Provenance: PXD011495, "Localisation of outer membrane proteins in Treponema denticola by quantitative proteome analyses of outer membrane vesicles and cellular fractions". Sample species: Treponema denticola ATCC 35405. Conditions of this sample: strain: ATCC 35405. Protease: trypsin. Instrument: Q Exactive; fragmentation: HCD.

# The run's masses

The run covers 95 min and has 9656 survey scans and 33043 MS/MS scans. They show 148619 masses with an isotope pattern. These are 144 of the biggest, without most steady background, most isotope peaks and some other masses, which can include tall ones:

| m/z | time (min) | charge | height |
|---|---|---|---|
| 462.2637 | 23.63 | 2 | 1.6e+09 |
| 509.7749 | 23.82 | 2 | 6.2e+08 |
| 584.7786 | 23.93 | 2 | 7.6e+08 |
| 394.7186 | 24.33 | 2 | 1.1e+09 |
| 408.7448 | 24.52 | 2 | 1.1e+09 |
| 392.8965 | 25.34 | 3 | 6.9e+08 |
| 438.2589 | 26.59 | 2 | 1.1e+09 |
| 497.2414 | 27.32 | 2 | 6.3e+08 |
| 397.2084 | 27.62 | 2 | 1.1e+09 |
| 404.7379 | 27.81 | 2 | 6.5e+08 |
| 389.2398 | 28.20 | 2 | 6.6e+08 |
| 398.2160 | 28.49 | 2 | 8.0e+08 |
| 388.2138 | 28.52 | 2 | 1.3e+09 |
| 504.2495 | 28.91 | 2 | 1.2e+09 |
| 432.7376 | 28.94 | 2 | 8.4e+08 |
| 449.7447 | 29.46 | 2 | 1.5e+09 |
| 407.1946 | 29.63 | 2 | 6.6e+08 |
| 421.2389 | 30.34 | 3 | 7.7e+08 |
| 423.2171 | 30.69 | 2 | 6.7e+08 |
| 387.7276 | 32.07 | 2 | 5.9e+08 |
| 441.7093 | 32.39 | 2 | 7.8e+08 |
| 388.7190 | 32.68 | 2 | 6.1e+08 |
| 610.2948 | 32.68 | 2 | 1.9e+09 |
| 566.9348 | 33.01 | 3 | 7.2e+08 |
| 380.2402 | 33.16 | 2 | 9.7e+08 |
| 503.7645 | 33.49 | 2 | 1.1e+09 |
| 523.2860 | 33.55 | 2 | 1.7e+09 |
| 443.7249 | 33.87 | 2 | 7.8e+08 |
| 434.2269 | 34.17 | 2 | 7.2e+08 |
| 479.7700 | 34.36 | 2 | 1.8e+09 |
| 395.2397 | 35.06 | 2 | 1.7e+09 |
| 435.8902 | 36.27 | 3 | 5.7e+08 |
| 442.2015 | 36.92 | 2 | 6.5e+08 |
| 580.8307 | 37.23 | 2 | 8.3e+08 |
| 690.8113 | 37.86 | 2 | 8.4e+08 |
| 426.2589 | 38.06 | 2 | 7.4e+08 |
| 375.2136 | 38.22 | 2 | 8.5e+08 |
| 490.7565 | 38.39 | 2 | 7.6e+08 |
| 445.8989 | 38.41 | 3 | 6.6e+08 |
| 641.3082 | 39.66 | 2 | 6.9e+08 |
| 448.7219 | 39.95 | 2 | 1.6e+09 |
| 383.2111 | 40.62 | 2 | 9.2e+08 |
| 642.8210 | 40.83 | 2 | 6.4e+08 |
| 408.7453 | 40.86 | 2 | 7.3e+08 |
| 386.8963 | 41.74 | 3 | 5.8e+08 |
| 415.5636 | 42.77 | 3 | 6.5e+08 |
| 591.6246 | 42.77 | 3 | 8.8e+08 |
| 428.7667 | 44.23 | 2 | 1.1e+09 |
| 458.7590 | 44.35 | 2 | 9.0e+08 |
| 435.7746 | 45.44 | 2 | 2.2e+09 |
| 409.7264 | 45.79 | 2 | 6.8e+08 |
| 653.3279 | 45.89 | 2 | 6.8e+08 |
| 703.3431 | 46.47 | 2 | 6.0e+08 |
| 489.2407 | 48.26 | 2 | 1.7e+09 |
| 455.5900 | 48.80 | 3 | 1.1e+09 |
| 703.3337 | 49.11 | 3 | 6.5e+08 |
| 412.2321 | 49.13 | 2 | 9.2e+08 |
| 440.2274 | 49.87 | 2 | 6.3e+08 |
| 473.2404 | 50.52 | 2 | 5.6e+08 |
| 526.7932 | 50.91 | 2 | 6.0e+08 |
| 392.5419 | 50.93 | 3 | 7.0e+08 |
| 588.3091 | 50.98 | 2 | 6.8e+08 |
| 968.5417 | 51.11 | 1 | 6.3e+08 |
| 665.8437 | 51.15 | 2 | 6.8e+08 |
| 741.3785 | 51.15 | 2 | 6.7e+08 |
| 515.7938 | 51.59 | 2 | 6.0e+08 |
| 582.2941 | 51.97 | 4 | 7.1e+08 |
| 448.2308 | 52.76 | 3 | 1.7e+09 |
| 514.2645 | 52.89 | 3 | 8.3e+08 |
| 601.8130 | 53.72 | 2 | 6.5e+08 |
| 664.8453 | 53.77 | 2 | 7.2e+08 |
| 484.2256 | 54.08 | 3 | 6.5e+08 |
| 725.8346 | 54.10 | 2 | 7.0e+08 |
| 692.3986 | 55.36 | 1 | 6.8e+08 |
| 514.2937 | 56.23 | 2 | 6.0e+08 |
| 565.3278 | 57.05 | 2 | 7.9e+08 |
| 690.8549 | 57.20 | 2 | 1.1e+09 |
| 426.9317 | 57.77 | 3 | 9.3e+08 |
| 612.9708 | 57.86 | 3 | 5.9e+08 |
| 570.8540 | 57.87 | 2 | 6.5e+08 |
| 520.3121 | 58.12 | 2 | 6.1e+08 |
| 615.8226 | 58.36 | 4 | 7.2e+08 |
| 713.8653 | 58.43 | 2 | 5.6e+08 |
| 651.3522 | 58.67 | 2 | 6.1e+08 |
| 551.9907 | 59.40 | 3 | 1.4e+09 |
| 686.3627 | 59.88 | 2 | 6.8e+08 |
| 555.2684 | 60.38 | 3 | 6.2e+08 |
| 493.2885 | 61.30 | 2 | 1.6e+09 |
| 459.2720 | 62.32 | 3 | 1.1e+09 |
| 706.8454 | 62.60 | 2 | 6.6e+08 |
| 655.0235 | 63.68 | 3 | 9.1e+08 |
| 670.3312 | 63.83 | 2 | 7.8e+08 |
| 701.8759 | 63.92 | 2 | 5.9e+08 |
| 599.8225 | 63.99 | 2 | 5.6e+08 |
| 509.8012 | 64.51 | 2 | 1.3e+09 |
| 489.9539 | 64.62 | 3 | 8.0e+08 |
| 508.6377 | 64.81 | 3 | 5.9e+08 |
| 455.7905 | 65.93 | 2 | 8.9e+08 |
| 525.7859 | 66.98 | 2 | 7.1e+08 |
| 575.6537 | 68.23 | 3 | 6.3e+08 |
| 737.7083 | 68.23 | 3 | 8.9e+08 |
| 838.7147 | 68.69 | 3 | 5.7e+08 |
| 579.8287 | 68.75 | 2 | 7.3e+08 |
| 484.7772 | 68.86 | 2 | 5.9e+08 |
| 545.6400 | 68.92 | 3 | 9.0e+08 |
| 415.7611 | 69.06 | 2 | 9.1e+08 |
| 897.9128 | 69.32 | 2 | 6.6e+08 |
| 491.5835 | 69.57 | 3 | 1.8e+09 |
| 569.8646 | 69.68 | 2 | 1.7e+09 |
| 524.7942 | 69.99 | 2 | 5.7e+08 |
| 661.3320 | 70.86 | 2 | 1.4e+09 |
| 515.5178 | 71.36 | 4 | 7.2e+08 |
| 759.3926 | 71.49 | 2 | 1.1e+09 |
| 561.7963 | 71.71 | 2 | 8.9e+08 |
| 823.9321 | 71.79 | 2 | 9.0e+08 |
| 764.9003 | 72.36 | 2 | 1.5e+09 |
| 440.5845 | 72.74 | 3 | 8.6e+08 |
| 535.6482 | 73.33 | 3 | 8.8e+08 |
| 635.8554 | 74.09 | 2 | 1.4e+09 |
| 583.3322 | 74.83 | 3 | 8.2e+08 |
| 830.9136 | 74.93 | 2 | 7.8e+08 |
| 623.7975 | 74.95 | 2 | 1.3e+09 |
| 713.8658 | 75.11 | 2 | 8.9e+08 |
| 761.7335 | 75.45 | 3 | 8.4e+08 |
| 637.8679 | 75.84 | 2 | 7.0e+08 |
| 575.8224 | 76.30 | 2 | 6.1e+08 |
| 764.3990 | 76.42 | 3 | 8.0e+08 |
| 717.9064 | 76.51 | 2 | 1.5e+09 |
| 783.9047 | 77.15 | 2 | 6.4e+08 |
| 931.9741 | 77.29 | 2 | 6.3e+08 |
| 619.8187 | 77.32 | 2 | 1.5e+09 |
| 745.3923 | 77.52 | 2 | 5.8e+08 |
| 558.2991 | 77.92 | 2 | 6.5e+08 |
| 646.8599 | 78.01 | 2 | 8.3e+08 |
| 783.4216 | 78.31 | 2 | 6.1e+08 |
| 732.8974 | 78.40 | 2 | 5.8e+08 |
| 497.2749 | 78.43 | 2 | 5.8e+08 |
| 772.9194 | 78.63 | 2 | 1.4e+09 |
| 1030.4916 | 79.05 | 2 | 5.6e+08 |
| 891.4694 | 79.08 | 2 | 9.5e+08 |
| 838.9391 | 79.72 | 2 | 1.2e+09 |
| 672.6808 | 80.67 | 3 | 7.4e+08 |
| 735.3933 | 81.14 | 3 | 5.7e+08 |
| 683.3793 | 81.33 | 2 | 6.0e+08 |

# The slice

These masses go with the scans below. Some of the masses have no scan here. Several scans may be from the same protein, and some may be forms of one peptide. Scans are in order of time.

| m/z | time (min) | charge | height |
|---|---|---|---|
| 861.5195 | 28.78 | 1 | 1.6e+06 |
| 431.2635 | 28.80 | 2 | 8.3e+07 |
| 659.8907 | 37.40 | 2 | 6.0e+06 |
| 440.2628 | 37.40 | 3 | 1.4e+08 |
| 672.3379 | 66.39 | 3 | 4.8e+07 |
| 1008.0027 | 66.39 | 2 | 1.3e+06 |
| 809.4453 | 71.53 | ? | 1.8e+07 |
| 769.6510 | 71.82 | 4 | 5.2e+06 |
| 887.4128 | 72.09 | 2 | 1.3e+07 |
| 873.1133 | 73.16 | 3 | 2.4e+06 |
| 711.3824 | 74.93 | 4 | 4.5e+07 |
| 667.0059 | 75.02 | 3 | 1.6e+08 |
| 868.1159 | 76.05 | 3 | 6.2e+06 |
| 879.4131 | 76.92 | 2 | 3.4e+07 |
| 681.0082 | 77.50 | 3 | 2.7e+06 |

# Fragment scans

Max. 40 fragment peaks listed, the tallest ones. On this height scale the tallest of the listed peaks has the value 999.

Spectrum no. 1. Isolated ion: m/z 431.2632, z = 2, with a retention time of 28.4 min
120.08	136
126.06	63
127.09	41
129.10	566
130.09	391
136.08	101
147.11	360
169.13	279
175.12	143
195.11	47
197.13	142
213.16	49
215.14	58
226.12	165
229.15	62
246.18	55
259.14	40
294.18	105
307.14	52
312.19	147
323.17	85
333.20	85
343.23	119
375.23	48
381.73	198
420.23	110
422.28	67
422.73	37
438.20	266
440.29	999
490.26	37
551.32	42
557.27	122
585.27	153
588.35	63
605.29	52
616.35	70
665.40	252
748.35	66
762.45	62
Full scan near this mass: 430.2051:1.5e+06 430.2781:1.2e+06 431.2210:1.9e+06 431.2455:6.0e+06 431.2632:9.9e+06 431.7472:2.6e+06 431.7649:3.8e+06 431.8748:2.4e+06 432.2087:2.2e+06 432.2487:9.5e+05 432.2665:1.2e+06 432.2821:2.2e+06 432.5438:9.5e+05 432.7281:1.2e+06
Sequence: VPPQPPVK 0.99
Peaks accounted for: y4 440.29, y1-H2O 129.10, y1-NH3 130.09, y1 147.11, a2 169.13, y6 665.40, y7^2 381.73, int(PQ) 226.12, b2 197.13, y3 343.23, int(PPQP) 420.23, b3 294.18, y6^2 333.20, int(PPQ) 323.17, b6 616.35, a6 588.35, y2-NH3 229.15, y7 762.45, y2 246.18, int(PP) 195.11, y5-NH3 551.32

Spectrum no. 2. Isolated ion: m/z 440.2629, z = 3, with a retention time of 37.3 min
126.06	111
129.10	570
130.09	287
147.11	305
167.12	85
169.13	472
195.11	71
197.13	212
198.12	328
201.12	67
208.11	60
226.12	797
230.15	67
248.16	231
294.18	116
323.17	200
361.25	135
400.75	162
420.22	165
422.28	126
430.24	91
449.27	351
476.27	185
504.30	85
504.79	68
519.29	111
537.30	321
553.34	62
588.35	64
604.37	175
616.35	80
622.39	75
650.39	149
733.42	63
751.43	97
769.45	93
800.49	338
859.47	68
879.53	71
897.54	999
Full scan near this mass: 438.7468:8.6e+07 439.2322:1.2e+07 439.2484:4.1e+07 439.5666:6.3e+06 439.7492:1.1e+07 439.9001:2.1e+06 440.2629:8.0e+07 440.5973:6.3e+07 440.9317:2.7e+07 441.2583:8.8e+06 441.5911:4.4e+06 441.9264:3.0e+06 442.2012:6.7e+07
Compared with scan 1, this peptide measures about 457.26 Da heavier. The peaks in common include scan 1's b2, b3, b6 and y1. Moved by the same mass: that scan's y3 to 800.49 (y7 here), y4 to 897.54 (y8 here).
Sequence: VPPQPPVKDITK 0.99
Peaks accounted for: y8 897.54, int(PQ) 226.12, y1-H2O 129.10, a2 169.13, y8^2 449.27, y7 800.49, int(PQ-CO) 198.12, int(PPVKD) 537.30, y1 147.11, y1-NH3 130.09, y2 248.16, b2 197.13, int(PPQ) 323.17, y4 476.27, y5 604.37, int(PPQP) 420.22, y7^2 400.75, int(PPVKDI) 650.39, y3 361.25, b3 294.18, b5 519.29, y9-H2O^2 504.30, int(PP-CO) 167.12, b6 616.35, y8-H2O 879.53, int(PP) 195.11, y9-NH3^2 504.79, y2-H2O 230.15, a6 588.35

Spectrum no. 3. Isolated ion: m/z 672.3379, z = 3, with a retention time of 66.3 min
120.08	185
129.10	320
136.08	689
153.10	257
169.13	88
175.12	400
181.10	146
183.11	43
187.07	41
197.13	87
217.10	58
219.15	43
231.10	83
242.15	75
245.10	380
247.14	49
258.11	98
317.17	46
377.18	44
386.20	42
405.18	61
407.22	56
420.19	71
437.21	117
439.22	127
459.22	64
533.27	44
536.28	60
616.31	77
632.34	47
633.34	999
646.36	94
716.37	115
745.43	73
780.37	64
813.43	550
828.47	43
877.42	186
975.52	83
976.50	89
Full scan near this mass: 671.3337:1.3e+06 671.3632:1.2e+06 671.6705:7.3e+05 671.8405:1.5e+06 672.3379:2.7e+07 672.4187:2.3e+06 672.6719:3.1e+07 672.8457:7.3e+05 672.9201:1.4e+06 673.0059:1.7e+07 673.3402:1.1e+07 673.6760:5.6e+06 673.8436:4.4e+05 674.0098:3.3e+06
Sequence: IKGEAFVTEYPM(+15.99)PVFDR 0.99
Peaks accounted for: y5 633.34, Y immonium 136.08, y7-CH4SO 813.43, y1 175.12, int(PM(+15.99)) 245.10, y7 877.42, F immonium 120.08, y7^2 439.22, y3 437.21, y6-CH4SO 716.37, int(GEA) 258.11, b6 646.36, int(PV-CO) 169.13, int(PV) 197.13, int(TE) 231.10, b9 975.52, y5-NH3 616.31, b7 745.43, y3-NH3 420.19, y6 780.37, int(PVFD) 459.22, int(GEAF) 405.18, y4 536.28, int(PM(+15.99)-CO) 217.10, y7-CH4SO^2 407.22, int(FV) 247.14, y5^2 317.17, b8-H2O 828.47, int(FV-CO) 219.15, int(KGEA) 386.20, int(GE) 187.07

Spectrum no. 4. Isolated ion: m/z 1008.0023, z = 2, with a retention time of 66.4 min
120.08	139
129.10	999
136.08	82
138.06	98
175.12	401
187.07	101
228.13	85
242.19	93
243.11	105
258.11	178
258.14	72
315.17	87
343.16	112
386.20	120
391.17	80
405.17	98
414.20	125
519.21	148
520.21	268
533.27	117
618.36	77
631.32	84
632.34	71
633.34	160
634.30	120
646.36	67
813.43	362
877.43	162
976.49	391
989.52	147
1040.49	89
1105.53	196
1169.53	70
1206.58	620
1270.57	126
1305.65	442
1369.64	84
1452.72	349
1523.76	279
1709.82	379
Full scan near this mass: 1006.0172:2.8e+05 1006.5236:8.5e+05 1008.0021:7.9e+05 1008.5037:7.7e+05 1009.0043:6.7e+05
Same neutral mass as scan 3, at another charge and at about the same time. Shared peaks include scan 3's b6, y1, y5 and y7.
Sequence: IKGEAFVTEYPM(+15.99)PVFDR 0.98
Peaks accounted for: y10-CH4SO 1206.58, y11-CH4SO 1305.65, y1 175.12, y8-CH4SO 976.49, y15-CH4SO 1709.82, y7-CH4SO 813.43, y12-CH4SO 1452.72, y13-CH4SO 1523.76, y9-CH4SO 1105.53, y7 877.43, y5 633.34, F immonium 120.08, y10 1270.57, b2 242.19, y8 1040.49, y11 1369.64, Y immonium 136.08, a6 618.36, y9 1169.53, b6 646.36

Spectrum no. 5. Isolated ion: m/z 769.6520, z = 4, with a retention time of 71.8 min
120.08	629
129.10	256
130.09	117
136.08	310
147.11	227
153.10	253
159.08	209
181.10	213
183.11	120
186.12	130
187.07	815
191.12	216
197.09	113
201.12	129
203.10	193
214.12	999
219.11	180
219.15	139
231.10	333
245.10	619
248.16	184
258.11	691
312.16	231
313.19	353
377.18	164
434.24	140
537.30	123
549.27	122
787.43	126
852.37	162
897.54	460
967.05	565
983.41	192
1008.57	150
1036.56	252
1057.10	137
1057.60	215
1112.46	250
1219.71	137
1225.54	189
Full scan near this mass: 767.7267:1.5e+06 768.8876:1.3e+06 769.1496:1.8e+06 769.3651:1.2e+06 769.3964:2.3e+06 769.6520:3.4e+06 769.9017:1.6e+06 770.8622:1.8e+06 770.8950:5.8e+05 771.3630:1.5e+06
Sequence: GEAFVTEYPM(+15.99)PVFDRVPPQPPVKDITK via the M+2 peak 0.90
Peaks accounted for: b2 187.07, b3 258.11, F immonium 120.08, int(PM(+15.99)) 245.10, y17^2 967.05, y8 897.54, int(TE) 231.10, Y immonium 136.08, y1-H2O 129.10, y1 147.11, int(AF-CO) 191.12, a2 159.08, int(TE-CO) 203.10, y2 248.16, int(AF) 219.11, y9-NH3 1008.57, y11 1219.71, int(VT) 201.12, int(PPVKD) 537.30, int(VT-H2O) 183.11, y1-NH3 130.09

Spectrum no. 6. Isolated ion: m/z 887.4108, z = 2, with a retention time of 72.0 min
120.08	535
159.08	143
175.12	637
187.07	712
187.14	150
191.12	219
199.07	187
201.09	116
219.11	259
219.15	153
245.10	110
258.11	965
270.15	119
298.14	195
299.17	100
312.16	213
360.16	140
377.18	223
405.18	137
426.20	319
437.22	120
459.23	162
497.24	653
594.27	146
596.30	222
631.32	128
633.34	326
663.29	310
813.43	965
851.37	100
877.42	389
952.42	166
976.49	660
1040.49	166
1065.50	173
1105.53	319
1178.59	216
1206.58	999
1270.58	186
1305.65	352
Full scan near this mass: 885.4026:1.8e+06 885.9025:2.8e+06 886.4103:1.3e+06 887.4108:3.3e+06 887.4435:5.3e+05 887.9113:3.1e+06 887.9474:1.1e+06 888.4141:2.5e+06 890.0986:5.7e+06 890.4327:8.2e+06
Against scan 4, this peptide measures about 241.18 Da lighter. The peaks in common include that scan's y1, y5, y7, y8 and y10. Moved by the same mass: scan 4's b6 to 405.18 (b4 here).
Sequence: GEAFVTEYPM(+15.99)PVFDR 0.99
Peaks accounted for: y10-CH4SO 1206.58, b3 258.11, y7-CH4SO 813.43, b2 187.07, y8-CH4SO 976.49, y1 175.12, F immonium 120.08, y7 877.42, y11-CH4SO 1305.65, y5 633.34, y9-CH4SO 1105.53, a4 377.18, y10 1270.58, y8 1040.49, int(PVFD) 459.23, a2 159.08, b4 405.18, y3 437.22

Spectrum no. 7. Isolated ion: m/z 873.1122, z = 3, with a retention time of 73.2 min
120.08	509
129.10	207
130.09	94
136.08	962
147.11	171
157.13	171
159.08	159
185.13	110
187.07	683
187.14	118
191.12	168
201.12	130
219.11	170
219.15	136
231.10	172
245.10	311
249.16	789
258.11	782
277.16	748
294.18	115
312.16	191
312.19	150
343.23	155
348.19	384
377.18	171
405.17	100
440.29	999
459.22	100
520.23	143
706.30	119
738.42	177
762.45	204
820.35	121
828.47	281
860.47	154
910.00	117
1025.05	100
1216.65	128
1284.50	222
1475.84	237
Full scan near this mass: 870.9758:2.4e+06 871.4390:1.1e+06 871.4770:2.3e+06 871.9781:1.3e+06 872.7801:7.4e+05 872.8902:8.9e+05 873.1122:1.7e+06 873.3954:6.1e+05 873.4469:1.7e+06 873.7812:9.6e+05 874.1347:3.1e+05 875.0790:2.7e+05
Sequence: GEAFVTEYPM(+15.99)PVFDRVPPQPPVK via the M+1 peak 0.90
Peaks accounted for: y4 440.29, Y immonium 136.08, b3 258.11, b2 187.07, F immonium 120.08, int(FVT) 348.19, int(PM(+15.99)) 245.10, y15-CH4SO^2 828.47, y13 1475.84, y1-H2O 129.10, y7 762.45, y13^2 738.42, int(TE) 231.10, a4 377.18, y1 147.11, int(AF) 219.11, int(AF-CO) 191.12, a2 159.08, y3 343.23, y15^2 860.47, int(VT) 201.12, int(VPP) 294.18, int(PVFD) 459.22, b4 405.17, y1-NH3 130.09

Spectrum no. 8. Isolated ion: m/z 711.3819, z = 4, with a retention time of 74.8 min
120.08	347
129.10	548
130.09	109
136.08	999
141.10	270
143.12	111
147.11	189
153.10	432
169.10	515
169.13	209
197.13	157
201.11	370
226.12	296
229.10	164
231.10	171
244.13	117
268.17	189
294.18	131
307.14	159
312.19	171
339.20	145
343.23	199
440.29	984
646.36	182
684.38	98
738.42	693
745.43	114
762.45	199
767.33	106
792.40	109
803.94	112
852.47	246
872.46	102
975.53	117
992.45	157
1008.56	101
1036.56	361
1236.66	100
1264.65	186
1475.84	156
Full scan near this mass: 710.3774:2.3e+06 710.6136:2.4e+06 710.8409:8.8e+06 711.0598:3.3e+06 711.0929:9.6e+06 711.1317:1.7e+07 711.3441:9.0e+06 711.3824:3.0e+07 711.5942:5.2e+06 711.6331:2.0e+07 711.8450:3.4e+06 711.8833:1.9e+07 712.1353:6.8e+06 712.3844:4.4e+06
Sequence: IKGEAFVTEYPMPVFDRVPPQPPVK via the M+1 peak 0.90
Peaks accounted for: Y immonium 136.08, y4 440.29, y13^2 738.42, y1-H2O 129.10, int(PM-CO) 201.11, F immonium 120.08, int(PQ) 226.12, b3-H2O^2 141.10, y15^2 852.47, int(PV-CO) 169.13, y3 343.23, y7 762.45, y1 147.11, b6 646.36, int(TE) 231.10, int(PM) 229.10, int(PV) 197.13, y13 1475.84, int(VPP) 294.18, b7 745.43, y14^2 803.94, y1-NH3 130.09

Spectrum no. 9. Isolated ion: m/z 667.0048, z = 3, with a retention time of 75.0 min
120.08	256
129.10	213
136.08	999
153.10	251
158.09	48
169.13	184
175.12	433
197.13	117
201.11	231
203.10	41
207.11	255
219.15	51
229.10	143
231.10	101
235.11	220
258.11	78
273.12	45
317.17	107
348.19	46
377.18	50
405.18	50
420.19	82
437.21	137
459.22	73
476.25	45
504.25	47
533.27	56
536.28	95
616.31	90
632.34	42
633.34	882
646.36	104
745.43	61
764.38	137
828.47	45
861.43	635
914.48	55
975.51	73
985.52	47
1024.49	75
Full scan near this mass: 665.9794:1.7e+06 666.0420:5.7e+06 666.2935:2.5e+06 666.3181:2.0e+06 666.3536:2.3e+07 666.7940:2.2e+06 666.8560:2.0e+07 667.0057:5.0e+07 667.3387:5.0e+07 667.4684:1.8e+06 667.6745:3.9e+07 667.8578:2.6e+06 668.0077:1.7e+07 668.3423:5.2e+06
Relative to scan 4, this peptide measures about 16.00 Da lighter. Shared peaks include scan 4's b6, y1 and y5. Shifted by that mass: scan 4's y7 to 861.43, y8 to 1024.49.
Sequence: IKGEAFVTEYPMPVFDR 0.98
Peaks accounted for: Y immonium 136.08, y5 633.34, y7 861.43, y1 175.12, F immonium 120.08, int(PM-CO) 201.11, int(PV-CO) 169.13, int(PM) 229.10, y3 437.21, y6 764.38, int(PV) 197.13, y5^2 317.17, b6 646.36, int(TE) 231.10, y4 536.28, y5-NH3 616.31, y3-NH3 420.19, int(GEA) 258.11, y8 1024.49, int(PVFD) 459.22, b9 975.51, b7 745.43, int(GEAF) 405.18, y1-NH3 158.09, int(FVT) 348.19, y2-NH3 273.12, b8-H2O 828.47, int(TE-CO) 203.10

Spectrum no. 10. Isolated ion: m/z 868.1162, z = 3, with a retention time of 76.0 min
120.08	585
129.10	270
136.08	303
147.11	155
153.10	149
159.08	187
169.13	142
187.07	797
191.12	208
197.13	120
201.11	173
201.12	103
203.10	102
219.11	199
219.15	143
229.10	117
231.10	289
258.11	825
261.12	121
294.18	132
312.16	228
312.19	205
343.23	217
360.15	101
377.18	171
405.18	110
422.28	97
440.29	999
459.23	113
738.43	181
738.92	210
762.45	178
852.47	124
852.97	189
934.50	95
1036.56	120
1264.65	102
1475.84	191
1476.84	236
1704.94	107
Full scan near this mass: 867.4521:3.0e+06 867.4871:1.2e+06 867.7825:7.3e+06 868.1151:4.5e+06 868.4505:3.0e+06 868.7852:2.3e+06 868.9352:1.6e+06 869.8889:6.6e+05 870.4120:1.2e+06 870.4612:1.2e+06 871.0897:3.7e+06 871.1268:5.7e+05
Sequence: GEAFVTEYPMPVFDRVPPQPPVK via the M+2 peak 0.90
Peaks accounted for: y4 440.29, b3 258.11, b2 187.07, F immonium 120.08, Y immonium 136.08, int(TE) 231.10, y1-H2O 129.10, y13 13C 1476.84, y3 343.23, y13^2 13C 738.92, int(AF-CO) 191.12, int(AF) 219.11, y13 1475.84, y15^2 13C 852.97, a2 159.08, y13^2 738.43, y7 762.45, int(PM-CO) 201.11, a4 377.18, y1 147.11, int(PV-CO) 169.13, int(VPP) 294.18, y15^2 852.47, int(YP) 261.12, int(PV) 197.13, int(PM) 229.10, int(PVFD) 459.23, b4 405.18, int(VT) 201.12, int(TE-CO) 203.10, y4-H2O 422.28

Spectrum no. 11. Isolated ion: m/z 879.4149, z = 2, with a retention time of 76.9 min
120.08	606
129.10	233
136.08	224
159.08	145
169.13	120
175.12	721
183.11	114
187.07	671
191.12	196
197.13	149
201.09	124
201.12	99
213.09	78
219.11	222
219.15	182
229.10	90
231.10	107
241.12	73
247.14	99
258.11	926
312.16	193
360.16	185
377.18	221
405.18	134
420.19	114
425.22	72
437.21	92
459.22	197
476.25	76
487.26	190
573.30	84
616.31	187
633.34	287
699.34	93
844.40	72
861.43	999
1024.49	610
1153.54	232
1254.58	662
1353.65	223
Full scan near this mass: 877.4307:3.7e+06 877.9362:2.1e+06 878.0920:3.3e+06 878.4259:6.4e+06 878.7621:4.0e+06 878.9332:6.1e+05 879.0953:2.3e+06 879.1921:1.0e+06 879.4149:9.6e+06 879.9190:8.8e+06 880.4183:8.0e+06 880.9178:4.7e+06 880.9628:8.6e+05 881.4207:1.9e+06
Against scan 6, this peptide measures about 15.99 Da lighter. The peaks in common include scan 6's b2, b3, b4, y1, y3 and y5. Shifted by that mass: scan 6's y7 to 861.43, y8 to 1024.49, y10 to 1254.58.
Sequence: GEAFVTEYPMPVFDR 0.99
Peaks accounted for: y7 861.43, b3 258.11, y1 175.12, b2 187.07, y10 1254.58, y8 1024.49, F immonium 120.08, y5 633.34, y9 1153.54, Y immonium 136.08, y11 1353.65, int(AF) 219.11, a4 377.18, int(PVFD) 459.22, int(AF-CO) 191.12, y5-NH3 616.31, int(FV-CO) 219.15, int(PV) 197.13, a2 159.08, b4 405.18, int(EA) 201.09, int(PV-CO) 169.13, int(VT-H2O) 183.11, y3-NH3 420.19, int(TE) 231.10, int(VT) 201.12, int(FV) 247.14, y3 437.21, int(PM) 229.10, int(TE-H2O) 213.09, int(PMPV) 425.22, y7-NH3 844.40

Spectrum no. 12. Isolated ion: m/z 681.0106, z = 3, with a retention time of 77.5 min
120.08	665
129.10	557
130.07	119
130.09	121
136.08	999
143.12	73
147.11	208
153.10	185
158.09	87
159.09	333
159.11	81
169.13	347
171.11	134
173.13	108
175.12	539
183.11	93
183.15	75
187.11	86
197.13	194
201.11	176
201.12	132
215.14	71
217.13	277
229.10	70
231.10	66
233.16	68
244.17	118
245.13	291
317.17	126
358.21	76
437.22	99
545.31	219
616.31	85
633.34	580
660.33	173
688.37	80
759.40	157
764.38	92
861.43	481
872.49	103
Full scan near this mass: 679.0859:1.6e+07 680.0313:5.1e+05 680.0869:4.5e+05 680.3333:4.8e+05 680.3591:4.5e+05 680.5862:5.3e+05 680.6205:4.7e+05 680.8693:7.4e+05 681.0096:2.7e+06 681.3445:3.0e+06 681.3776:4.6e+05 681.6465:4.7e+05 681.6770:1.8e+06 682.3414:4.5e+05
Sequence: (+42.01)-IKGEAFVTEYPMPVFDR 0.35
Peaks accounted for: Y immonium 136.08, F immonium 120.08, y5 633.34, y1 175.12, y7 861.43, int(PV-CO) 169.13, int(PV) 197.13, int(PM-CO) 201.11, b3^2 171.11, int(VT) 201.12, y5^2 317.17, int(VT-CO) 173.13, y3 437.22, int(VT-H2O) 183.11, y6 764.38, y1-NH3 158.09, y5-NH3 616.31, b6 688.37, int(PM) 229.10, int(TE) 231.10

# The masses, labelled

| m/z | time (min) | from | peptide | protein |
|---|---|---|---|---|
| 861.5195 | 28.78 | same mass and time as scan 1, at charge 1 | VPPQPPVK | grdB-2 |
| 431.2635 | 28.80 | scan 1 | VPPQPPVK | grdB-2 |
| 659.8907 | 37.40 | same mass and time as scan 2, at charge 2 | VPPQPPVKDITK | grdB-2 |
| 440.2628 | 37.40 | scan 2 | VPPQPPVKDITK | grdB-2 |
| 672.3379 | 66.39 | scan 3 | IKGEAFVTEYPM(+15.99)PVFDR | grdB-2 |
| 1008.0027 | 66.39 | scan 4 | IKGEAFVTEYPM(+15.99)PVFDR | grdB-2 |
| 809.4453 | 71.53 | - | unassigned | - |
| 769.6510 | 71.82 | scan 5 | GEAFVTEYPM(+15.99)PVFDRVPPQPPVKDITK via the M+2 peak | grdB-2 |
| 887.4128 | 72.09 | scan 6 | GEAFVTEYPM(+15.99)PVFDR | grdB-2 |
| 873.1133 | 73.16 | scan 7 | GEAFVTEYPM(+15.99)PVFDRVPPQPPVK via the M+1 peak | grdB-2 |
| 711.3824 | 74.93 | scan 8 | IKGEAFVTEYPMPVFDRVPPQPPVK via the M+1 peak | grdB-2 |
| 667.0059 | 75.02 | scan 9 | IKGEAFVTEYPMPVFDR | grdB-2 |
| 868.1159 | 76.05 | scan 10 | GEAFVTEYPMPVFDRVPPQPPVK via the M+2 peak | grdB-2 |
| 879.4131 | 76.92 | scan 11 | GEAFVTEYPMPVFDR | grdB-2 |
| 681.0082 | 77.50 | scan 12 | (+42.01)-IKGEAFVTEYPMPVFDR (only a guess) | grdB-2, if the peptide is right |

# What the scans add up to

- Scans 1, 2, 3, 4, 5, 6, 7, 8, 9, 10 and 11: 7 peptides of Glycine reductase complex selenoprotein GrdB2 (grdB-2, Q73KU8). These scans cover residues 197-225 of its 431 residues. Scan 12 may belong here too.